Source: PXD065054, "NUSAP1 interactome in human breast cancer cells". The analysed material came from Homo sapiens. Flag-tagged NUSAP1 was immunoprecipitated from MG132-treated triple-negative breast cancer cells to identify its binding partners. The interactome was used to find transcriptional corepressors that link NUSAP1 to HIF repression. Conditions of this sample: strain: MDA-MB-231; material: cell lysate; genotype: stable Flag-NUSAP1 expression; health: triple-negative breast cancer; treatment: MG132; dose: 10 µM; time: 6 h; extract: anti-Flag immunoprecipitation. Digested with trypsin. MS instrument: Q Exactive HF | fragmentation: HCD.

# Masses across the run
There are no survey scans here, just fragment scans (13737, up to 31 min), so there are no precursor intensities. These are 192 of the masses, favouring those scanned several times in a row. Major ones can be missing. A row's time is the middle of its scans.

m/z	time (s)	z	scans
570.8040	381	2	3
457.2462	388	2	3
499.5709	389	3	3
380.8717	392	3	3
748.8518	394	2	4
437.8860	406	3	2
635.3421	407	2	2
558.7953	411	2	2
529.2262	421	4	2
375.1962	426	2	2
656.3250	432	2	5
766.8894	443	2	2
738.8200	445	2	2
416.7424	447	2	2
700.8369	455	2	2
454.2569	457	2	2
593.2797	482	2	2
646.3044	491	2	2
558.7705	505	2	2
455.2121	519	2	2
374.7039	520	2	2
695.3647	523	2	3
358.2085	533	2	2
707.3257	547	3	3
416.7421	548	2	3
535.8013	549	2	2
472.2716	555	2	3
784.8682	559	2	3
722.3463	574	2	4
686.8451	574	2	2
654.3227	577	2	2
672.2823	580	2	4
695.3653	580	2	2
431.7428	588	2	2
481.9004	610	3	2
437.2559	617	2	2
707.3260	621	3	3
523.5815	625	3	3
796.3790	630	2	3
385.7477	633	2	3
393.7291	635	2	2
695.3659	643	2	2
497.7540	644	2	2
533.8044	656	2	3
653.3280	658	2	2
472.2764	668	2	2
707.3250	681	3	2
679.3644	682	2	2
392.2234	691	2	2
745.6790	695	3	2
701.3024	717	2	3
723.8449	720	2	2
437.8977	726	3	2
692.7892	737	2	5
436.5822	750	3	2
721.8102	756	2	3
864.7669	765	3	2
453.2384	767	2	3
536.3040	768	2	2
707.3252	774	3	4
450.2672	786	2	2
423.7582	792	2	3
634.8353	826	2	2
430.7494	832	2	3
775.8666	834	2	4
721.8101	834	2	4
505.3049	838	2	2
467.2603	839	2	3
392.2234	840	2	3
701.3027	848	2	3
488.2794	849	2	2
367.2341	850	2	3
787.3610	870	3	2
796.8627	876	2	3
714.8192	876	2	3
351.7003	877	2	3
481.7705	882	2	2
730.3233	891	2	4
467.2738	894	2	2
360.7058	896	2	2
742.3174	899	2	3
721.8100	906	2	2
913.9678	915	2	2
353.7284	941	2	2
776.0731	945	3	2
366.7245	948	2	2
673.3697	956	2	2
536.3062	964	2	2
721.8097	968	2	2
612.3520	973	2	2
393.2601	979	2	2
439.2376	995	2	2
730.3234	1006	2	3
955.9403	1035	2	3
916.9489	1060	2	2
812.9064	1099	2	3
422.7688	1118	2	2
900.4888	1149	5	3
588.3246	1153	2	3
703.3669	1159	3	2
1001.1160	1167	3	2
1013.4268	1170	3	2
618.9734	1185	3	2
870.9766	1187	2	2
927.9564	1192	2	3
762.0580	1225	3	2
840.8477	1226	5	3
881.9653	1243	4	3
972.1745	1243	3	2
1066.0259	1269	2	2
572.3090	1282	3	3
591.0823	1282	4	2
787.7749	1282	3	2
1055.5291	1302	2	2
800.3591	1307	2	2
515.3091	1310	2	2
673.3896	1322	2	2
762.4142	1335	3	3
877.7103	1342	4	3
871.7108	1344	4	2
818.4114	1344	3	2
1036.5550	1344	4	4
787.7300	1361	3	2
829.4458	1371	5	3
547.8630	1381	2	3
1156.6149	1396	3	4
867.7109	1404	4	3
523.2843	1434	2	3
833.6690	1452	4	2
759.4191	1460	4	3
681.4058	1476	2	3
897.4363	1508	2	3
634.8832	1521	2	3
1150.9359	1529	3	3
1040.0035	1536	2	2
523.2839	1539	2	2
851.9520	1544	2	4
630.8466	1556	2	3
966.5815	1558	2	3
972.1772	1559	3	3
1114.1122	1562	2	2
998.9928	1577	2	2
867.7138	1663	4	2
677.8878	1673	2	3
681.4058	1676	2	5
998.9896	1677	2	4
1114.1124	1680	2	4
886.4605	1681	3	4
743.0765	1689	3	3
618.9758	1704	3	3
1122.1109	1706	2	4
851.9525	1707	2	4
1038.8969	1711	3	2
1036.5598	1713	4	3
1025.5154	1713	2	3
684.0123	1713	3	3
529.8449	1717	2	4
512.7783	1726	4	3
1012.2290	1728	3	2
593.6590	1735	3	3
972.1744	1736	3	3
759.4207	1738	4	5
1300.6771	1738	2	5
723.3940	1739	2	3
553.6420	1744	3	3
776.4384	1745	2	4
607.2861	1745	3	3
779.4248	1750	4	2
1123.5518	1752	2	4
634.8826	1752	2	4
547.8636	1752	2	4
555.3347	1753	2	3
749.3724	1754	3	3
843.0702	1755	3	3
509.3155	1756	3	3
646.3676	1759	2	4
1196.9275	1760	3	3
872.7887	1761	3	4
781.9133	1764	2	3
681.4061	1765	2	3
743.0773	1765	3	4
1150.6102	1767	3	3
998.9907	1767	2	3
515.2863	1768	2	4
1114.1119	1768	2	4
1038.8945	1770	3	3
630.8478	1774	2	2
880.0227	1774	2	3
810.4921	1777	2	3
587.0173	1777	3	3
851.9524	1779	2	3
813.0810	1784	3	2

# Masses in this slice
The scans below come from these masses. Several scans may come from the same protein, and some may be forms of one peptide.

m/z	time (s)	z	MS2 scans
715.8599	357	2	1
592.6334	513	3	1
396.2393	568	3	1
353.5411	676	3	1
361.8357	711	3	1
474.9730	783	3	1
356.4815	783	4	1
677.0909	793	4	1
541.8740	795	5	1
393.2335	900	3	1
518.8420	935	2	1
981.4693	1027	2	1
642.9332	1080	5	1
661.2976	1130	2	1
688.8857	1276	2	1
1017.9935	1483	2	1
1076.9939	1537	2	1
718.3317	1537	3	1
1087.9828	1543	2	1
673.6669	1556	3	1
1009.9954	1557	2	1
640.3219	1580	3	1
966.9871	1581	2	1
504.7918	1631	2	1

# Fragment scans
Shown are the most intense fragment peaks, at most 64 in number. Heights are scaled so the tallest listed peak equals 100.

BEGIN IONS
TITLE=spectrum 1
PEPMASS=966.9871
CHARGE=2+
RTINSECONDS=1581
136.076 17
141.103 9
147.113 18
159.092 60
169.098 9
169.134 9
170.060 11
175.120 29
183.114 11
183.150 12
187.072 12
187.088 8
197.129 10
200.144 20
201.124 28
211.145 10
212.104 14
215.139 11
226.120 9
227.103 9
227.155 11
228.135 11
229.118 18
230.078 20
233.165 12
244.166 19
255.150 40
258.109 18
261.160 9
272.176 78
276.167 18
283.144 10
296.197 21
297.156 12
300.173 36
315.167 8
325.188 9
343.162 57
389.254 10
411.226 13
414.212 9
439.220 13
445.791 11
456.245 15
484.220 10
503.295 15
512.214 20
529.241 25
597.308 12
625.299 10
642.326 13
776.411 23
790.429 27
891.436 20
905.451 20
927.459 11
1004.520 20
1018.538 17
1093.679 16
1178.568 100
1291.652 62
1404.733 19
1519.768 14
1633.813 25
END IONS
Proposed sequence: WLNDLLC[Carbamidomethyl]LDC[Propionamide]LNITR - moderate
Protein: RNA cytidine acetyltransferase (NAT10, Q9H0A0), if the peptide is right
Interpreted peaks:
y9 1178.568
a2 272.176
y10 1291.652
Imm-W 159.092
int(LND) 343.162
b2 300.173
y1 175.120
int(DL-28) 201.124
y6 790.429
b4 529.241
y13 1633.813
b4-17 512.214
y7 905.451
int(ND) 230.078
y11 1404.733
y2 276.167
int(DL) 229.118
y8 1018.538
int(LNDL) 456.245
y4 503.295
y12 1519.768
b5 642.326
int(LN) 228.135
int(IT) 215.139
b5-17 625.299
y3 389.254
int(IT-18) 197.129
b3 414.212

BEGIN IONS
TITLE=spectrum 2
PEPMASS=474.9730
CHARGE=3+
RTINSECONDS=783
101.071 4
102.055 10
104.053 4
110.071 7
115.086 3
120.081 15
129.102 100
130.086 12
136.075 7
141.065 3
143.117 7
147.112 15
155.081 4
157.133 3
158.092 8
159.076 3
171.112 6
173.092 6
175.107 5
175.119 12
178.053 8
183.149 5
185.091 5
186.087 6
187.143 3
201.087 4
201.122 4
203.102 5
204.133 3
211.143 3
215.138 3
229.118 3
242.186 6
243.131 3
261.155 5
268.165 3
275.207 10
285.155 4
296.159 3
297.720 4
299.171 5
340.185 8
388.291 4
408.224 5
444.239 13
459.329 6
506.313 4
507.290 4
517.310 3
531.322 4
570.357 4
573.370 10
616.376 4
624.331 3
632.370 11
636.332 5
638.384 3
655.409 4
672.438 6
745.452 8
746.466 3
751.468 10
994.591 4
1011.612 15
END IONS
Proposed sequence: LGLKPLEVNAIKK - very high
Protein: U4/U6.U5 tri-snRNP-associated protein 1 (SART1, O43290)
Interpreted peaks:
y1-18 129.102
y1 147.112
y9 1011.612
y1-17 130.086
y2 275.207
Imm-E 102.055
b7 751.468
y5 573.370
int(PLE) 340.185
a2 143.117
b2 171.112
y6 672.438
y4 459.329
int(NAI) 299.171
y9^2 506.313
y10^2 570.357
y3 388.291
int(VNA) 285.155
y12^2 655.409
y9-17 994.591
int(PLEVNA) 624.331

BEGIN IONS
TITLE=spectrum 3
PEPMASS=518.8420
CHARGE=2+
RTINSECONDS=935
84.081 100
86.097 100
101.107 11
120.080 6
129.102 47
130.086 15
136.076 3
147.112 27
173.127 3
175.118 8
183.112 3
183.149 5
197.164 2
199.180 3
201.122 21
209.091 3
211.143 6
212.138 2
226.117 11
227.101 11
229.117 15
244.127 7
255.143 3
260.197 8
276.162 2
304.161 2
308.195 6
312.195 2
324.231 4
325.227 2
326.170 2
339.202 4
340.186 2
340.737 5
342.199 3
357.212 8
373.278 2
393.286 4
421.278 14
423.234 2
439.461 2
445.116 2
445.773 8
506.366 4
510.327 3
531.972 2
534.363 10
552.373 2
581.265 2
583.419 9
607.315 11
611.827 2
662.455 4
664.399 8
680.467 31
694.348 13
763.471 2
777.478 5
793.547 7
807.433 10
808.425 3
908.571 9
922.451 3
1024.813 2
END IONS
Proposed sequence: KDLPPLLLK - very high
Protein: RNA cytidine acetyltransferase (NAT10, Q9H0A0)
Interpreted peaks:
Imm-K-17 84.081
Imm-L/I 86.097
y1-18 129.102
y6 680.467
y1 147.112
y1-17 130.086
int(LPPL) 421.278
a1 101.107
b2-18 226.117
b2-17 227.101
int(PPLLL) 534.363
y5 583.419
y8 908.571
b3 357.212
y2 260.197
b6 664.399
y7 793.547
b2 244.127
int(LP) 211.143
int(LPP) 308.195
int(LP-28) 183.149
b7 777.478
y6^2 340.737
b3-18 339.202
precursor-17^2 510.327
int(DLP) 326.170
y3 373.278
b3-17 340.186
b5^2 276.162
Probably co-isolated: IDISPSTFR (2+), giving y1 175.118, b2 229.117, b3 342.199, y3 423.234, y5 607.315, y6 694.348, y7 807.433, y8 922.451

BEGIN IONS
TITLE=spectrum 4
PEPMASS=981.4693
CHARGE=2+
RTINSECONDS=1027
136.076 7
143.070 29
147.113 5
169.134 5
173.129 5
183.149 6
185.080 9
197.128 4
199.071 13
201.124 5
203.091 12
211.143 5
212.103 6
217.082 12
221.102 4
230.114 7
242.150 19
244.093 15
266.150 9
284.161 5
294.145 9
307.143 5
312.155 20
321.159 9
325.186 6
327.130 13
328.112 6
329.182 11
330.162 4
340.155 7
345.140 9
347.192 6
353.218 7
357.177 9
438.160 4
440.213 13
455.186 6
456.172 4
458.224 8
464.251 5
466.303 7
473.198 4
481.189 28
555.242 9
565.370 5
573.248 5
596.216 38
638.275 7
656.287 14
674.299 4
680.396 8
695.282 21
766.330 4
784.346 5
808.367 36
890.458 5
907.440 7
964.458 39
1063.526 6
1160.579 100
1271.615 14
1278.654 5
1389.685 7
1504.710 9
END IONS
Proposed sequence: ESLQDTQPVGVLVDC[Carbamidomethyl]C[Propionamide]K - high
Protein: RNA cytidine acetyltransferase (NAT10, Q9H0A0)
Interpreted peaks:
y10 1160.579
y8 964.458
y4 596.216
y6 808.367
y3 481.189
y5 695.282
b3-18 312.155
int(LQ) 242.150
int(QD) 244.093
b6-18 656.287
y11-17 1271.615
int(QDT-18) 327.130
b2-18 199.071
b4-18 440.213
b2 217.082
int(SLQ) 329.182
int(QDT) 345.140
y2 321.159
int(LQD) 357.177
b5-18 555.242
y13 1504.710
b4 458.224
int(TQ) 230.114
y12 1389.685
int(PVGVL) 466.303
int(PVGV) 353.218
y7 907.440
y9 1063.526
int(TQ-18) 212.103
int(QPV) 325.186
b7-18 784.346
int(SL-28) 173.129
b5 573.248
int(PVGVLV) 565.370
int(SL) 201.124
y1 147.113
int(PV-28) 169.134
int(PV) 197.128
b6 674.299
int(QDTQ) 473.198
b3 330.162

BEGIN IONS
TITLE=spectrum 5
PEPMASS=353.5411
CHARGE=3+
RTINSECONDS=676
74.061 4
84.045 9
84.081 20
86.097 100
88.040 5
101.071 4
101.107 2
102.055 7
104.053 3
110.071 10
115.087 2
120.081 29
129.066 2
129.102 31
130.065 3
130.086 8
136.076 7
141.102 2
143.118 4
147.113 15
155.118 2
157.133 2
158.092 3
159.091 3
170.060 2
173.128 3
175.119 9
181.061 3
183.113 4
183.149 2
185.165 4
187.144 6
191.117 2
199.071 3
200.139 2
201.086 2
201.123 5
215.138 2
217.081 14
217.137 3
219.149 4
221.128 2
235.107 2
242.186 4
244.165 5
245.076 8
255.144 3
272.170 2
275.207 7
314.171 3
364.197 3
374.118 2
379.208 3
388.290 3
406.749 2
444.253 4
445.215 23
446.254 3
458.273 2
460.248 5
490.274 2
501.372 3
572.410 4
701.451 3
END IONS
Proposed sequence: LDEEALLKK - very high
Protein: U4/U6.U5 tri-snRNP-associated protein 1 (SART1, O43290)
Interpreted peaks:
Imm-L/I 86.097
y1-18 129.102
Imm-K-17 84.081
y1 147.113
Imm-E-18 84.045
y1-17 130.086
Imm-E 102.055
y2 275.207
Imm-D 88.040
a2 201.123
y1^2 74.061
y5 572.410
y6 701.451
y3 388.290
int(EAL) 314.171
y4 501.372
Imm-K 101.107
int(DEE) 374.118
y7-18^2 406.749

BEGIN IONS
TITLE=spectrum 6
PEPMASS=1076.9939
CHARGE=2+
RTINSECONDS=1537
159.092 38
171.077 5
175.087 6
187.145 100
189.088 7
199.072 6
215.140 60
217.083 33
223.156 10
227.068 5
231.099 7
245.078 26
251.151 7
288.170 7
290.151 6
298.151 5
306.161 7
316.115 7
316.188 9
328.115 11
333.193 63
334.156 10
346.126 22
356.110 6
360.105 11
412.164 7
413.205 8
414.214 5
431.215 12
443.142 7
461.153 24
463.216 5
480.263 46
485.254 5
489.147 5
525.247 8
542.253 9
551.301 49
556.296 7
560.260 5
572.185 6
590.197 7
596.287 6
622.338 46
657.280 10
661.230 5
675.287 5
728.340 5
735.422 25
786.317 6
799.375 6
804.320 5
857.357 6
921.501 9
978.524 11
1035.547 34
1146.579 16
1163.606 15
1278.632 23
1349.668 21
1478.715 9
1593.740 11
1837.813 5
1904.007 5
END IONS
Proposed sequence: TLTDEDEADQGGWLAAFWK - very high
Protein: RNA cytidine acetyltransferase (NAT10, Q9H0A0)
Interpreted peaks:
a2 187.145
y2 333.193
b2 215.140
y4 551.301
y5 622.338
y3 480.263
Imm-W 159.092
y9 1035.547
int(TD) 217.083
int(DE) 245.078
y6 735.422
int(TDED) 461.153
y11 1278.632
int(TDE) 346.126
y12 1349.668
y10-17 1146.579
y10 1163.606
b4 431.215
y14 1593.740
y8 978.524
int(DED) 360.105
int(TDE-18) 328.115
int(FW) 334.156
b6-18 657.280
b3 316.188
y13 1478.715
b5-18 542.253
y7 921.501
b4-18 413.205
int(FW-28) 306.161
int(DEA) 316.115
int(TD-28) 189.088
b8-18 857.357
int(AAF) 290.151
b7-18 786.317
int(TD-18) 199.072
int(DE-18) 227.068
b5 560.260
b6 675.287
int(DEDE) 489.147
y16 1837.813
int(GGWL) 414.214

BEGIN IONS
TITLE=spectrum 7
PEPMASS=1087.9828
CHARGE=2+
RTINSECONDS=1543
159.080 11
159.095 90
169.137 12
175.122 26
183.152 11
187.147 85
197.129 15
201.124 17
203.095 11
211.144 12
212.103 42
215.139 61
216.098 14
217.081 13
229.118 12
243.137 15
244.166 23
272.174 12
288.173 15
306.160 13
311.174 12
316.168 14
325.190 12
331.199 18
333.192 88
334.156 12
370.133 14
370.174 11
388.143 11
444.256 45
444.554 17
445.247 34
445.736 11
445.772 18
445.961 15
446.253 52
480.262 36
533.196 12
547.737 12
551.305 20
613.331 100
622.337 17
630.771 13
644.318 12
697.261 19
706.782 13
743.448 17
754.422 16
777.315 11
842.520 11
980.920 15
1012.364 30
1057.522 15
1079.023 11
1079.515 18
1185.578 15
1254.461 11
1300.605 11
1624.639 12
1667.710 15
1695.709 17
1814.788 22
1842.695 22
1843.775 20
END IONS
Proposed sequence: TLTDEDEADQGGWLAAFWK, carrying a sodium ion in place of a proton (+21.982 Da) at an undetermined site - low
Protein: RNA cytidine acetyltransferase (NAT10, Q9H0A0), if the peptide is right
Interpreted peaks:
Imm-W 159.095
y2 333.192
a2 187.147
b2 215.139
y3 480.262
b9 1012.364
y4 551.305
b16 1695.709
y5 622.337
y17^2 980.920
a16 1667.710
b2-18 197.129
y2-17 316.168
b12 1254.461
y11 1300.605

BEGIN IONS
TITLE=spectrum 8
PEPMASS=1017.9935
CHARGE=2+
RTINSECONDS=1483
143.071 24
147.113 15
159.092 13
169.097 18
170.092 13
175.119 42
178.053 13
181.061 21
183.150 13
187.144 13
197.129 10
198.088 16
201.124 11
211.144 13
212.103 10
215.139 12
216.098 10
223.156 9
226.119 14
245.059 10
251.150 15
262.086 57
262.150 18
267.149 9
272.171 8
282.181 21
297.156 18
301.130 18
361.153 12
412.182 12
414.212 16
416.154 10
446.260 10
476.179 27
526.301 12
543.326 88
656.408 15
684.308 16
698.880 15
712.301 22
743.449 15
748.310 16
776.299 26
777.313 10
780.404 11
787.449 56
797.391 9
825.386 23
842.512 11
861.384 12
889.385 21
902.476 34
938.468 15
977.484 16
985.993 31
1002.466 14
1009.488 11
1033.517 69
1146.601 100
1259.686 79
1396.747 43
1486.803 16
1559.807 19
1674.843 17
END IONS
Proposed sequence: NM[Oxidation]VDYHLIMDMIPAISR - very high
Protein: RNA cytidine acetyltransferase (NAT10, Q9H0A0)
Interpreted peaks:
y10 1146.601
y5 543.326
y11 1259.686
y9 1033.517
b2 262.086
y7 787.449
y12 1396.747
y1 175.119
y8 902.476
precursor-64^2 985.993
b4 476.179
b6 776.299
b7-64 825.386
b6-64 712.301
int(IPA) 282.181
b7 889.385
y13 1559.807
int(YH) 301.130
int(PA) 169.097
b3-64 297.156
y2 262.150
y14 1674.843
a6 748.310
b2-64 198.088
int(YHL) 414.212
y12^2 698.880
y6 656.408
b8-64 938.468
int(HL) 251.150
b8 1002.466
int(IP) 211.144
int(IP-28) 183.150
y5-17 526.301
b4-64 412.182
b3 361.153
y13^2 780.404
int(IS) 201.124
precursor-17^2 1009.488
int(DYH) 416.154
b2-17 245.059
int(HL-28) 223.156

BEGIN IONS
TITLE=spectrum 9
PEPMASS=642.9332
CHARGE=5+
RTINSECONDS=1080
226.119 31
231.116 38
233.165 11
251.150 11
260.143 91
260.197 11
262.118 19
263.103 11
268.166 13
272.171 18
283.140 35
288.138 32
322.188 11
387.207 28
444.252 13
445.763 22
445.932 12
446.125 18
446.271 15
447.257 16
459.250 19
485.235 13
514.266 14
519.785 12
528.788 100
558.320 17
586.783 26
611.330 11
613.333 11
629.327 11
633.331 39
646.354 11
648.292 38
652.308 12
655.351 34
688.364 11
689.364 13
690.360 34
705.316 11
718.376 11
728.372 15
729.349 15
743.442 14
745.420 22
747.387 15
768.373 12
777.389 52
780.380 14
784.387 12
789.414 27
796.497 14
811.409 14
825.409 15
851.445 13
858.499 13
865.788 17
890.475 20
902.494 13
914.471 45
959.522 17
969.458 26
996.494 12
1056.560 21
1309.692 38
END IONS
Proposed sequence: C[Propionamide]IVMVPQWGTHQTVHLPGQLPQHEYLK - low
Protein: Pre-mRNA-processing-splicing factor 8 (PRPF8, Q6P2Q9), if the peptide is right
Interpreted peaks:
a2 260.143
y7 914.471
y11 1309.692
int(PGQ) 283.140
y11^2 655.351
b2 288.138
b3 387.207
b7-17 825.409
int(LPG) 268.166
y5 689.364
int(PQHEYL) 768.373
y11-18^2 646.354
y2 260.197

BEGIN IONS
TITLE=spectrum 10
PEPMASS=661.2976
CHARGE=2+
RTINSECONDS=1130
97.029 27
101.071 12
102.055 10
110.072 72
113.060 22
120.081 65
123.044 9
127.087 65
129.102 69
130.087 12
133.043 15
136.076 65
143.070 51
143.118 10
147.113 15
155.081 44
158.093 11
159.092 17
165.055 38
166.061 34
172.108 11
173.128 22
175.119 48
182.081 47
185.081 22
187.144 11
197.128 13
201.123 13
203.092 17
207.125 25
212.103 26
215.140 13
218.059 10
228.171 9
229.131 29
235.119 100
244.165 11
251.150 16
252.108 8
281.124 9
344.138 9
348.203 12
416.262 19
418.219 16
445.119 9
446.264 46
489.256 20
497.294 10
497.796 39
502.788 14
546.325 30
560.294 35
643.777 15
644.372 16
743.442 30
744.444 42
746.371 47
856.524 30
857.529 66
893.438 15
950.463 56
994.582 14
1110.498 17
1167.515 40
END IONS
Proposed sequence: GPGC[Carbamidomethyl]GFWAAGWR - very high
Protein: Pre-mRNA-processing-splicing factor 8 (PRPF8, Q6P2Q9)
Interpreted peaks:
Imm-F 120.081
a2 127.087
y8 950.463
y1 175.119
y6 746.371
b2 155.081
y10 1167.515
y5 560.294
b3 212.103
y4 489.256
Imm-W 159.092
y9 1110.498
y3 418.219
Imm-C(cam) 133.043
y7 893.438
y1-17 158.093

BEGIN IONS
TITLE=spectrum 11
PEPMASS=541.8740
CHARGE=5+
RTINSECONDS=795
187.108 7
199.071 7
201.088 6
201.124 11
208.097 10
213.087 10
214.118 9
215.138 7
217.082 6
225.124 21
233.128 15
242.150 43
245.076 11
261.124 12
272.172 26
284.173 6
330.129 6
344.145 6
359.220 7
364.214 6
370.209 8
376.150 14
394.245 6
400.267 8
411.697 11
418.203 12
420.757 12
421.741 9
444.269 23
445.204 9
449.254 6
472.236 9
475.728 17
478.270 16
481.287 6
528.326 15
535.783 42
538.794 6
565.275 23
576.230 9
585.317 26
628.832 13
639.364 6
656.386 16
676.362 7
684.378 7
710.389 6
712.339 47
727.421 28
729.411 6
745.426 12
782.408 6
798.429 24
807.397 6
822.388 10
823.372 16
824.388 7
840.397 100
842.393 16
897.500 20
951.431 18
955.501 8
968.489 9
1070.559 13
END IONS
Proposed sequence: KKPDYLPYAEDESVDDLAQQKPR - very high
Protein: U4/U6.U5 tri-snRNP-associated protein 1 (SART1, O43290)
Interpreted peaks:
y9^2 535.783
y6 727.421
y10^2 585.317
y2 272.172
y5 656.386
y8^2 478.270
y15-17^2 842.393
y4 528.326
int(PDY) 376.150
y9 1070.559
y11^2 628.832
b6 745.426
y7^2 420.757
b7^2 421.741
int(PYAED) 576.230
y3 400.267
int(DDL) 344.145
y6^2 364.214
b9^2 538.794
int(VDD) 330.129
y6-17 710.389

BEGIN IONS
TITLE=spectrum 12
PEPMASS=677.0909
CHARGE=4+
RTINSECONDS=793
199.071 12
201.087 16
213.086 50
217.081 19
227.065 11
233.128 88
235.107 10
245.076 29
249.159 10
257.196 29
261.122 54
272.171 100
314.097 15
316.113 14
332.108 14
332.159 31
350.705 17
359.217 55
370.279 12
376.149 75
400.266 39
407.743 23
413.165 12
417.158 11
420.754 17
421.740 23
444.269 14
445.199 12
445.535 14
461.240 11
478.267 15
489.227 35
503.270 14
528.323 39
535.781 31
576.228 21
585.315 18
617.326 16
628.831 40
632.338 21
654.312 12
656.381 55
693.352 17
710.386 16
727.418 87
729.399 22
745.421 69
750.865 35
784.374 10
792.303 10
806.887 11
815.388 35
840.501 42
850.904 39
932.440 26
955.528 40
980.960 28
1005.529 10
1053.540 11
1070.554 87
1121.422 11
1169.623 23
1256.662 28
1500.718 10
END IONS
The same neutral mass as scan 11, in a different charge state and at about the same time. Shared peaks include that scan's y5, y6, y7^2, y8^2, y9, y9^2, y10^2 and y11^2.
Proposed sequence: KKPDYLPYAEDESVDDLAQQKPR - very high
Protein: U4/U6.U5 tri-snRNP-associated protein 1 (SART1, O43290)
Interpreted peaks:
y2 272.171
int(PY-28) 233.128
y9 1070.554
y6 727.418
int(PDY) 376.149
b6 745.421
y5 656.381
int(PY) 261.122
int(PD) 213.086
y7 840.501
y8 955.528
y11^2 628.831
y15^2 850.904
y3 400.266
y4 528.323
y13^2 750.865
y14^2 815.388
int(PYA) 332.159
y9^2 535.781
int(ED) 245.076
b2 257.196
y11 1256.662
y17^2 980.960
y16^2 932.440
y10 1169.623
b7^2 421.740
int(PYAED) 576.228
b5 632.338
int(ES) 217.081
y10^2 585.315
y12^2 693.352
y7^2 420.754
int(AE) 201.087
y6-17 710.386
int(DES-18) 314.097
y8^2 478.267
int(AED) 316.113
int(DES) 332.108
b8^2 503.270
int(ES-18) 199.071
y17^3 654.312
int(ED-18) 227.065
int(SVDD) 417.158
int(YA) 235.107
b8 1005.529
y13 1500.718

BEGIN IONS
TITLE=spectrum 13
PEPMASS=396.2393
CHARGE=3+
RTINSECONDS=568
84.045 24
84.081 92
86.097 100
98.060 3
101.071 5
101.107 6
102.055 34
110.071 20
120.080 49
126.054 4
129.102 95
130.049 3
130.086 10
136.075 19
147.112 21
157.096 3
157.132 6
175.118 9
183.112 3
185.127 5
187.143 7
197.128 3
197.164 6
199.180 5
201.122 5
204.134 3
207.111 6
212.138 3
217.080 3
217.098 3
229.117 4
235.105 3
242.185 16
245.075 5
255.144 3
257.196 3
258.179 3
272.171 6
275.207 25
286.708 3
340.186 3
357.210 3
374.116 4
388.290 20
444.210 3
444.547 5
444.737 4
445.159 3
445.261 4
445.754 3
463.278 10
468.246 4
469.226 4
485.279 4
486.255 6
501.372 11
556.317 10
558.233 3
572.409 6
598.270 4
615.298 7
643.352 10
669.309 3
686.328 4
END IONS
Against scan 5, the neutral mass is about 128.09 Da heavier. Recurring here: scan 5's y1, y2, y3, y4 and y5.
Proposed sequence: KLDEEALLKK - very high
Protein: U4/U6.U5 tri-snRNP-associated protein 1 (SART1, O43290)
Interpreted peaks:
Imm-L/I 86.097
y1-18 129.102
Imm-K-17 84.081
Imm-E 102.055
y2 275.207
Imm-E-18 84.045
y1 147.112
y3 388.290
b2 242.185
y4 501.372
y1-17 130.086
b5 615.298
y5 572.409
b4 486.255
a1 101.107
b4-17 469.226
b5-17 598.270
int(DEE) 374.116
b6 686.328
b4-18 468.246
b3 357.210
y2-18 257.196
y2-17 258.179
b3-17 340.186
b6-17 669.309
y5^2 286.708

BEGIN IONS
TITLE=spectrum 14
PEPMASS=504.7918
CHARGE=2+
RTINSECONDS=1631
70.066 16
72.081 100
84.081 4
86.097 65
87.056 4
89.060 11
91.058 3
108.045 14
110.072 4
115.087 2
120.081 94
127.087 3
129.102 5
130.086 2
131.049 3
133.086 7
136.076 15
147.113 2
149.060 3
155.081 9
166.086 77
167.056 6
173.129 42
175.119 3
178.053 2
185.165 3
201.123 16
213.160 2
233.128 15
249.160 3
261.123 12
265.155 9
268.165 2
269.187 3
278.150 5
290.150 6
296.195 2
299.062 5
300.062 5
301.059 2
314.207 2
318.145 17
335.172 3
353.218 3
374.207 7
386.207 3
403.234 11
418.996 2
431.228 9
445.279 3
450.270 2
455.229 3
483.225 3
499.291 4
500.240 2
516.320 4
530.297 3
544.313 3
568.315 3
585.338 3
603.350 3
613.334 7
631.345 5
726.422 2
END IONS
Proposed sequence: SLLGPYLVF - very high
Protein: RNA cytidine acetyltransferase (NAT10, Q9H0A0)
Interpreted peaks:
Imm-V 72.081
Imm-F 120.081
y1 166.086
Imm-L/I 86.097
a2 173.129
int(GPY) 318.145
b2 201.123
Imm-P 70.066
Imm-Y 136.076
int(PY-28) 233.128
int(PY) 261.123
y2 265.155
int(GP) 155.081
int(LGPY) 431.228
int(PYL) 374.207
b6-18 613.334
b6 631.345
a6 603.350
int(LV-28) 185.165
b4-18 353.218
int(GP-28) 127.087
b3 314.207
int(LGP) 268.165
int(LV) 213.160
b5-18 450.270
b7-18 726.422
b3-18 296.195

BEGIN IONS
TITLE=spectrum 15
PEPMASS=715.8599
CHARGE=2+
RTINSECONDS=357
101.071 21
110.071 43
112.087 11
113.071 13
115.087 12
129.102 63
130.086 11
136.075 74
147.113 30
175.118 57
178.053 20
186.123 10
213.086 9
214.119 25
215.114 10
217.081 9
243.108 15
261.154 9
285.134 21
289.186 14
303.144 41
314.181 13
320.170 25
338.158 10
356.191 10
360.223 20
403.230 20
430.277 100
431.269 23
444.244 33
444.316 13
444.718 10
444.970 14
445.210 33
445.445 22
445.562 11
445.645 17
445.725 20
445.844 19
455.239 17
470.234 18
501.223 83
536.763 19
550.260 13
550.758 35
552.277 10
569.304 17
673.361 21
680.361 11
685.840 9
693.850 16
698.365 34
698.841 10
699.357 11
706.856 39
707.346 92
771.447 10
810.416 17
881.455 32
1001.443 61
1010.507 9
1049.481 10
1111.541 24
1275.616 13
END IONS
Proposed sequence: YRTEAHQDVVGR - very high
Protein: RNA cytidine acetyltransferase (NAT10, Q9H0A0)
Interpreted peaks:
y4 430.277
precursor-17^2 707.346
b8^2 501.223
Imm-Y 136.075
b8 1001.443
y1 175.118
Imm-H 110.071
b2-17 303.144
precursor-18^2 706.856
b9^2 550.758
y8 881.455
b2 320.170
y10 1111.541
y6 673.361
Imm-Q 101.071
y7 810.416
b4 550.260
y3-17 314.181
Imm-R-17 112.087
y2-17 215.114
y9 1010.507

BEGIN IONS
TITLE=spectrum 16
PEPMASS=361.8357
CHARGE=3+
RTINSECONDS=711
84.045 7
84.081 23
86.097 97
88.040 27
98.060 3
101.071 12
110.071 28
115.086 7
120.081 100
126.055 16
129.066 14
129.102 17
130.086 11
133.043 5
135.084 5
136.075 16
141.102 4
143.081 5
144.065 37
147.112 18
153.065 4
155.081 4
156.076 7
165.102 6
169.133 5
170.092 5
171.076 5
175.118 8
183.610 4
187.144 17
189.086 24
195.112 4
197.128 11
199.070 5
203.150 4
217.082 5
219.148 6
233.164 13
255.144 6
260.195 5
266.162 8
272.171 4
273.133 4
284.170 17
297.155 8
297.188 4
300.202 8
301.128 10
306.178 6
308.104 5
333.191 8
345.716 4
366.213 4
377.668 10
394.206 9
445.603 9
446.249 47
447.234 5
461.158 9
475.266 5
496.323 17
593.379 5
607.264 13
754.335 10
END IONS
Proposed sequence: DTLFC[Carbamidomethyl]YHK - very high
Protein: RNA cytidine acetyltransferase (NAT10, Q9H0A0)
Interpreted peaks:
Imm-F 120.081
Imm-L/I 86.097
Imm-H 110.071
a1 88.040
a2 189.086
Imm-K-17 84.081
y1 147.112
y1-18 129.102
y2 284.170
Imm-Y 136.075
y4 607.264
y1-17 130.086
int(YH) 301.128
y5 754.335
y5^2 377.668
int(C[Carbamidomethyl]YH) 461.158
y2-18 266.162
y3 447.234
int(FC[Carbamidomethyl]) 308.104
b2 217.082
Imm-C(cam) 133.043
b2-18 199.070
int(YH-28) 273.133

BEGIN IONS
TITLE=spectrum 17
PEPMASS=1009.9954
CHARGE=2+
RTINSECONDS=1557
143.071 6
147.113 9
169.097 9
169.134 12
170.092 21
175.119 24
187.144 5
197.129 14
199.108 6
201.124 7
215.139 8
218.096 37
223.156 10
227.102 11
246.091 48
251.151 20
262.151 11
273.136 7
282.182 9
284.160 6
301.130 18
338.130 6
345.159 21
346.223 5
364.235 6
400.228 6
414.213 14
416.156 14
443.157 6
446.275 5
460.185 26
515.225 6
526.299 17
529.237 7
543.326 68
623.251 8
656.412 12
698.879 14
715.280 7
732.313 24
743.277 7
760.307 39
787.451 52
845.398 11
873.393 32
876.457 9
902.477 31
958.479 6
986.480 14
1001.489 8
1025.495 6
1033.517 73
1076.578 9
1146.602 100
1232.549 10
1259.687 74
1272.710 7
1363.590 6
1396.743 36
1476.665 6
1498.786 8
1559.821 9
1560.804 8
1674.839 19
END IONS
Relative to scan 8, this peptide measures about 16.00 Da lighter. The peaks in common include scan 8's y8, y9, y10, y11, y12, y12^2, y13 and y14. Moved by the same mass: that scan's b2 to 246.091, b3 to 345.159, b4 to 460.185, b6 to 760.307, b7 to 873.393.
Proposed sequence: NMVDYHLIMDMIPAISR - very high
Protein: RNA cytidine acetyltransferase (NAT10, Q9H0A0)
Interpreted peaks:
y10 1146.602
y11 1259.687
y9 1033.517
y5 543.326
y7 787.451
b2 246.091
b6 760.307
a2 218.096
y12 1396.743
b7 873.393
y8 902.477
b4 460.185
a6 732.313
y1 175.119
b3 345.159
int(HL) 251.151
y14 1674.839
int(YH) 301.130
y5-17 526.299
int(DYH) 416.156
b8 986.480
int(YHL) 414.213
y12^2 698.879
y6 656.412
a7 845.398
y2 262.151
int(HL-28) 223.156
b10 1232.549
int(PA) 169.097
y13 1559.821
int(IPA) 282.182
precursor-17^2 1001.489
b5 623.251
int(IS) 201.124
int(YH-28) 273.136
b6-17 743.277
a8 958.479
int(HLI) 364.235
int(VDYH) 515.225
b12 1476.665
b11 1363.590
b4-17 443.157
y4 446.275

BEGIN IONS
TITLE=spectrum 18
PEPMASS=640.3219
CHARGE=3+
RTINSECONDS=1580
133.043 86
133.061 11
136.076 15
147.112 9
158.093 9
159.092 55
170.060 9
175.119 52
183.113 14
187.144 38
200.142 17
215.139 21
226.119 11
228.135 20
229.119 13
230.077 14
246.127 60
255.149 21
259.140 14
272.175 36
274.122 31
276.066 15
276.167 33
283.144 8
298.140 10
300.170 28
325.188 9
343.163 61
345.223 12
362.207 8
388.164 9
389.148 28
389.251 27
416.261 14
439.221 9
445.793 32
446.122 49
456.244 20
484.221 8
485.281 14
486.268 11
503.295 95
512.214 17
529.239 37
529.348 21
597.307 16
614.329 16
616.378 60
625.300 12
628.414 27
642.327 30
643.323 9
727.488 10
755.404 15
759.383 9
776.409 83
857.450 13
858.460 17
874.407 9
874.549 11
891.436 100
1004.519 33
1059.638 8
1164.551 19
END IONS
Proposed sequence: WLNDLLC[Carbamidomethyl]LDC[Carbamidomethyl]LNITR - very high
Protein: RNA cytidine acetyltransferase (NAT10, Q9H0A0)
Interpreted peaks:
y7 891.436
y4 503.295
Imm-C(cam) 133.043
y6 776.409
int(LND) 343.163
int(LC[Carbamidomethyl]-28) 246.127
y5 616.378
Imm-W 159.092
y1 175.119
int(IT-28) 187.144
b4 529.239
a2 272.175
y8 1004.519
y2 276.167
int(LC[Carbamidomethyl]) 274.122
b5 642.327
b2 300.170
int(C[Carbamidomethyl]LD) 389.148
y3 389.251
int(IT) 215.139
int(LNDL) 456.244
int(LN) 228.135
y9 1164.551
b4-17 512.214
a5 614.329
int(DC[Carbamidomethyl]) 276.066
b6 755.404
int(ND) 230.077
y4-18 485.281
y2-17 259.140
int(DL) 229.119
b5-17 625.300
y4-17 486.268
y7-17 874.407
y1-17 158.093
y6-17 759.383
int(C[Carbamidomethyl]LN) 388.164

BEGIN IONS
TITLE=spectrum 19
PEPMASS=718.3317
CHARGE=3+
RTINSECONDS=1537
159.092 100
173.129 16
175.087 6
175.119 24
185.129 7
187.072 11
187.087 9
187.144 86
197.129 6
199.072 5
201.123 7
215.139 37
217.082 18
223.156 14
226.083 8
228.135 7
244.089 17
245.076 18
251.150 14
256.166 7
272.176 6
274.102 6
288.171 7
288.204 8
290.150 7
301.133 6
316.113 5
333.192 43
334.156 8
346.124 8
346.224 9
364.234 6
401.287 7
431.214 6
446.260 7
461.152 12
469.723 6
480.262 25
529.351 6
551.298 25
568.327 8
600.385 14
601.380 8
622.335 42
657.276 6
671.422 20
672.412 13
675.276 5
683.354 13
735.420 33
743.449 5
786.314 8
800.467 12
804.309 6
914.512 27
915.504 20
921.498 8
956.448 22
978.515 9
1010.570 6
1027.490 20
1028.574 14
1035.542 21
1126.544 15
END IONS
The same neutral mass as scan 6, at another charge and at about the same time. Recurring here: scan 6's y2, y3, y4, y5, y6, y7, y8 and y9.
Proposed sequence: TLTDEDEADQGGWLAAFWK - very high
Protein: RNA cytidine acetyltransferase (NAT10, Q9H0A0)
Interpreted peaks:
Imm-W 159.092
a2 187.144
y2 333.192
y5 622.335
b2 215.139
y6 735.420
y4 551.298
y3 480.262
y9 1035.542
int(TD) 217.082
int(DE) 245.076
int(TDED) 461.152
int(AD) 187.072
y8 978.515
b7-18 786.314
y7 921.498
int(TDE) 346.124
int(FW) 334.156
int(AAF) 290.150
int(LAA) 256.166
int(LA) 185.129
b2-18 197.129
b4 431.214
b6-18 657.276
int(DEA) 316.113
int(TD-18) 199.072
Probably co-isolated: HILGFDTGDAVLNEAAQILR (3+), giving y1 175.119, b2 251.150, y2 288.204, b3 364.234, y3 401.287, b5 568.327, y5 600.385, y6 671.422, b6 683.354, y7 800.467, y8 914.512, b9 956.448, b10 1027.490

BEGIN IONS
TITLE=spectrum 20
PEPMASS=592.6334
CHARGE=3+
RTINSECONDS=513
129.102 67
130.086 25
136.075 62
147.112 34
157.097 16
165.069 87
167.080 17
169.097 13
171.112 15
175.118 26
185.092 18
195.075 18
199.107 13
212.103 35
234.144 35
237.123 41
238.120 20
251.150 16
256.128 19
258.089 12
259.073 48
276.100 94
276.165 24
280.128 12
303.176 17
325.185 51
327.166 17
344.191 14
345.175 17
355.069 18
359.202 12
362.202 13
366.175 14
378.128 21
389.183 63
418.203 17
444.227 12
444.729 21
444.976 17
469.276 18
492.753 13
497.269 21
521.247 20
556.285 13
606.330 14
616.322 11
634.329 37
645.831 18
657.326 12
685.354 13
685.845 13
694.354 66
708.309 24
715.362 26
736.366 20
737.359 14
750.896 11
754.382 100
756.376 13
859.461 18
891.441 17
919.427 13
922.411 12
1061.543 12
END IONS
Proposed sequence: M[Oxidation]QLPSAAGLHPTGHQSK - very high
Protein: Ribosome biogenesis regulatory protein homolog (RRS1, Q15050)
Interpreted peaks:
y7 754.382
b2 276.100
y1-18 129.102
y14^2 694.354
b3 389.183
b3-64 325.185
b2-17 259.073
b2-64 212.103
y2 234.144
y1 147.112
y1-17 130.086
int(PSAAGL) 497.269
y7-18 736.366
int(PTGHQ) 521.247
int(PSA) 256.128
y13^2 645.831
int(PS) 185.092
y3-17 345.175
int(PSAA) 327.166
int(PS-18) 167.080
y8 891.441
int(PS-28) 157.097
int(LH) 251.150
int(GL) 171.112
y3-18 344.191
y7-17 737.359
y3 362.202
y14-18^2 685.354
int(PT) 199.107
y5 556.285
y14-17^2 685.845
y6 657.326
y10 1061.543
b2-18 258.089
y15^2 750.896

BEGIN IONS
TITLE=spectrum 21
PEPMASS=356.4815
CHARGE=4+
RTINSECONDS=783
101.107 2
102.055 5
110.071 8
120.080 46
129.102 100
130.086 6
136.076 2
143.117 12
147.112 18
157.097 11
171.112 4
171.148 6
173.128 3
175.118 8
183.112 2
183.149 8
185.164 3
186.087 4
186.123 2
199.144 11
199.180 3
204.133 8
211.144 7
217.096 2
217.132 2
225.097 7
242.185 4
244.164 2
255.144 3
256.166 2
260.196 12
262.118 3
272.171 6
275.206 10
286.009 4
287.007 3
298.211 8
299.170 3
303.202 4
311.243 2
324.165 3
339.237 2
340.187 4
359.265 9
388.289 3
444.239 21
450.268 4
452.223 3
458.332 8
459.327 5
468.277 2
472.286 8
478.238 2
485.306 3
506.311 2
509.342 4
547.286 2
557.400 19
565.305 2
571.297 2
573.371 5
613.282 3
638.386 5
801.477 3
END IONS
The same neutral mass as scan 2, in a different charge state and at about the same time. Recurring here: that scan's b2, y1, y2, y3, y4, y5 and y9^2.
Proposed sequence: LGLKPLEVNAIKK - very high
Protein: U4/U6.U5 tri-snRNP-associated protein 1 (SART1, O43290)
Interpreted peaks:
y1-18 129.102
y1 147.112
a2 143.117
y2 275.206
y1-17 130.086
Imm-E 102.055
y4 459.327
y5 573.371
b2 171.112
b5 509.342
b6-17^2 303.202
y3 388.289
y7 801.477
Imm-K 101.107
y9^2 506.311

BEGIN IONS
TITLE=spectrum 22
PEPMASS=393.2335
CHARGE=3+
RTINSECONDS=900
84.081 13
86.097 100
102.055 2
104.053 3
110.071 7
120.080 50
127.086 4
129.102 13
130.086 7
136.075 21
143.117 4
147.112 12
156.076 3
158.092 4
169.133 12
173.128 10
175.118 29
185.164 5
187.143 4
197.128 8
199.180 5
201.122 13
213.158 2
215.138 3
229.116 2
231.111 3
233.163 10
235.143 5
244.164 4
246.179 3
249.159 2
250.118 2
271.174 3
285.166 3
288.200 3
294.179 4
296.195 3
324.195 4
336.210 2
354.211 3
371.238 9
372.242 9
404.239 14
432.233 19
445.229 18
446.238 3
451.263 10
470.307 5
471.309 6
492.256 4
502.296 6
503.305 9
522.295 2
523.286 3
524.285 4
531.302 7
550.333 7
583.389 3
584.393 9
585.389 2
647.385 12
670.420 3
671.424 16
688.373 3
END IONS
Proposed sequence: RAGFVPVYLR - very high
Protein: RNA cytidine acetyltransferase (NAT10, Q9H0A0)
Interpreted peaks:
Imm-L/I 86.097
Imm-F 120.080
y1 175.118
Imm-Y 136.075
b4 432.233
a4 404.239
y5 647.385
int(VP-28) 169.133
y3 451.263
a5 503.305
int(VP) 197.128
b5 531.302
y4 550.333
b9^2 502.296
y1-17 158.092
y5^2 324.195
int(VPV) 296.195
b3 285.166
y2 288.200
y2-17 271.174

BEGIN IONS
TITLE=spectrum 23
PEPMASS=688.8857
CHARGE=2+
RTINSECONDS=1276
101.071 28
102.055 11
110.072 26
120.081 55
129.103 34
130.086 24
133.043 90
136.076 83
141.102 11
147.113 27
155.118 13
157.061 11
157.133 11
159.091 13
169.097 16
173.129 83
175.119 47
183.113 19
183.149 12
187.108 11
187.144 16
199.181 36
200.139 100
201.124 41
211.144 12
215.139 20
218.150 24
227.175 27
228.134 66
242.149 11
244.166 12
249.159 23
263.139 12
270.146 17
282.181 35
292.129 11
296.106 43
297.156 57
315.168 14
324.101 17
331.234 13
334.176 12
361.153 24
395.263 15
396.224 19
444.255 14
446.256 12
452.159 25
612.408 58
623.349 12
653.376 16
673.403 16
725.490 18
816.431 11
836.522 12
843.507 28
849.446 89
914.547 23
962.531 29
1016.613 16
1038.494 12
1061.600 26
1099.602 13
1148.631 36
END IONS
Proposed sequence: SLC[Carbamidomethyl]YQLPALLAK - very high
Protein: ATP-dependent DNA helicase Q5 (RECQL5, O94762)
Interpreted peaks:
y2-18 200.139
Imm-C(cam) 133.043
a2 173.129
Imm-Y 136.076
y6 612.408
b2 201.124
int(LPA) 282.181
y1-18 129.103
Imm-Q 101.071
y1 147.113
int(C[Carbamidomethyl]YQ) 452.159
y2 218.150
b3 361.153
y1-17 130.086
b2-18 183.113
y7 725.490
y9 1016.613
int(LPAL) 395.263
y3 331.234
y8-17 836.522

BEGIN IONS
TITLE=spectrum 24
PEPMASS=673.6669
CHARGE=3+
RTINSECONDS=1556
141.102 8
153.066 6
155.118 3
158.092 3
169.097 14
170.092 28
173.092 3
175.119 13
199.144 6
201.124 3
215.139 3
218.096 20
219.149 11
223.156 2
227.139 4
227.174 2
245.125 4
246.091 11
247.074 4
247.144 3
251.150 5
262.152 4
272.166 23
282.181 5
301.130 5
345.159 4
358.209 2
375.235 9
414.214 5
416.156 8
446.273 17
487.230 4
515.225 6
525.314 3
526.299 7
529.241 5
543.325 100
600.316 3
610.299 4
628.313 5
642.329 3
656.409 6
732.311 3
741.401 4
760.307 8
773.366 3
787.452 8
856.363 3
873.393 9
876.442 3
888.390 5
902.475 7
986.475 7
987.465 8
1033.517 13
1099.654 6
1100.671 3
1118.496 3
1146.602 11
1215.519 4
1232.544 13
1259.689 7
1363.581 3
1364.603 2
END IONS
The same neutral mass as scan 17, in a different charge state and at about the same time. Shared peaks include that scan's y4, y5, y6, y7, y8, y9, y10 and y11.
Proposed sequence: NMVDYHLIMDMIPAISR - very high
Protein: RNA cytidine acetyltransferase (NAT10, Q9H0A0)
Interpreted peaks:
y5 543.325
y5^2 272.166
a2 218.096
y4 446.273
int(PA) 169.097
y1 175.119
b10 1232.544
y9 1033.517
b2 246.091
y10 1146.602
b7 873.393
y3 375.235
y7 787.452
int(DYH) 416.156
b6 760.307
int(PA-28) 141.102
y5-17 526.299
y8 902.475
y11 1259.689
b8 986.475
int(VDYH) 515.225
y6 656.409
int(IPA) 282.181
int(HL) 251.150
int(DYHL) 529.241
int(YHL) 414.214
int(YH) 301.130
y2-17 245.125
b3 345.159
int(MD) 247.074
y2 262.152
b10-17 1215.519
y5-18 525.314
int(IS) 201.124
y1-17 158.092
b11 1363.581
a6 732.311
b7-17 856.363
int(HL-28) 223.156
y3-17 358.209
int(LI) 227.174

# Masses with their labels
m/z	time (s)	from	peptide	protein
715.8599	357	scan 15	YRTEAHQDVVGR	NAT10
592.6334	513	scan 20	M[Oxidation]QLPSAAGLHPTGHQSK	RRS1
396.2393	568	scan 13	KLDEEALLKK	SART1
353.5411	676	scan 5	LDEEALLKK	SART1
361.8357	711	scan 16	DTLFC[Carbamidomethyl]YHK	NAT10
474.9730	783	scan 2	LGLKPLEVNAIKK	SART1
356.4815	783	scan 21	LGLKPLEVNAIKK	SART1
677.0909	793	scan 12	KKPDYLPYAEDESVDDLAQQKPR	SART1
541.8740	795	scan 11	KKPDYLPYAEDESVDDLAQQKPR	SART1
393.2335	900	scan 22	RAGFVPVYLR	NAT10
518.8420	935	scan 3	KDLPPLLLK	NAT10
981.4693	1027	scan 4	ESLQDTQPVGVLVDC[Carbamidomethyl]C[Propionamide]K	NAT10
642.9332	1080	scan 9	C[Propionamide]IVMVPQWGTHQTVHLPGQLPQHEYLK (only a guess)	PRPF8, if the peptide is right
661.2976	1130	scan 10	GPGC[Carbamidomethyl]GFWAAGWR	PRPF8
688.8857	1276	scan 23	SLC[Carbamidomethyl]YQLPALLAK	RECQL5
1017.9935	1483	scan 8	NM[Oxidation]VDYHLIMDMIPAISR	NAT10
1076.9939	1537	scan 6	TLTDEDEADQGGWLAAFWK	NAT10
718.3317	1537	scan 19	TLTDEDEADQGGWLAAFWK	NAT10
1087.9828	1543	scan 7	TLTDEDEADQGGWLAAFWK with a sodium ion in place of a proton (+21.982 Da) (unlocalised) (only a guess)	NAT10, if the peptide is right
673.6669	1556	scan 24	NMVDYHLIMDMIPAISR	NAT10
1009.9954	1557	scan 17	NMVDYHLIMDMIPAISR	NAT10
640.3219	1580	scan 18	WLNDLLC[Carbamidomethyl]LDC[Carbamidomethyl]LNITR	NAT10
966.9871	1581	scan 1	WLNDLLC[Carbamidomethyl]LDC[Propionamide]LNITR (uncertain)	NAT10, if the peptide is right
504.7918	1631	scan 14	SLLGPYLVF	NAT10

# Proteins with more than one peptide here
- Scans 2, 5, 11, 12, 13 and 21: 4 peptides of U4/U6.U5 tri-snRNP-associated protein 1 (SART1, O43290). These scans cover residues 130-142, 309-331 and 749-758 of its 800 residues.
- Scans 3, 4, 6, 8, 14, 15, 16, 17, 18, 19, 22 and 24: 9 peptides of RNA cytidine acetyltransferase (NAT10, Q9H0A0). These scans cover residues 171-182, 240-256, 400-408, 480-494, 513-520, 689-697, 725-734, 751-769 and 831-847 of its 1025 residues. Scans 1 and 7 may belong here too.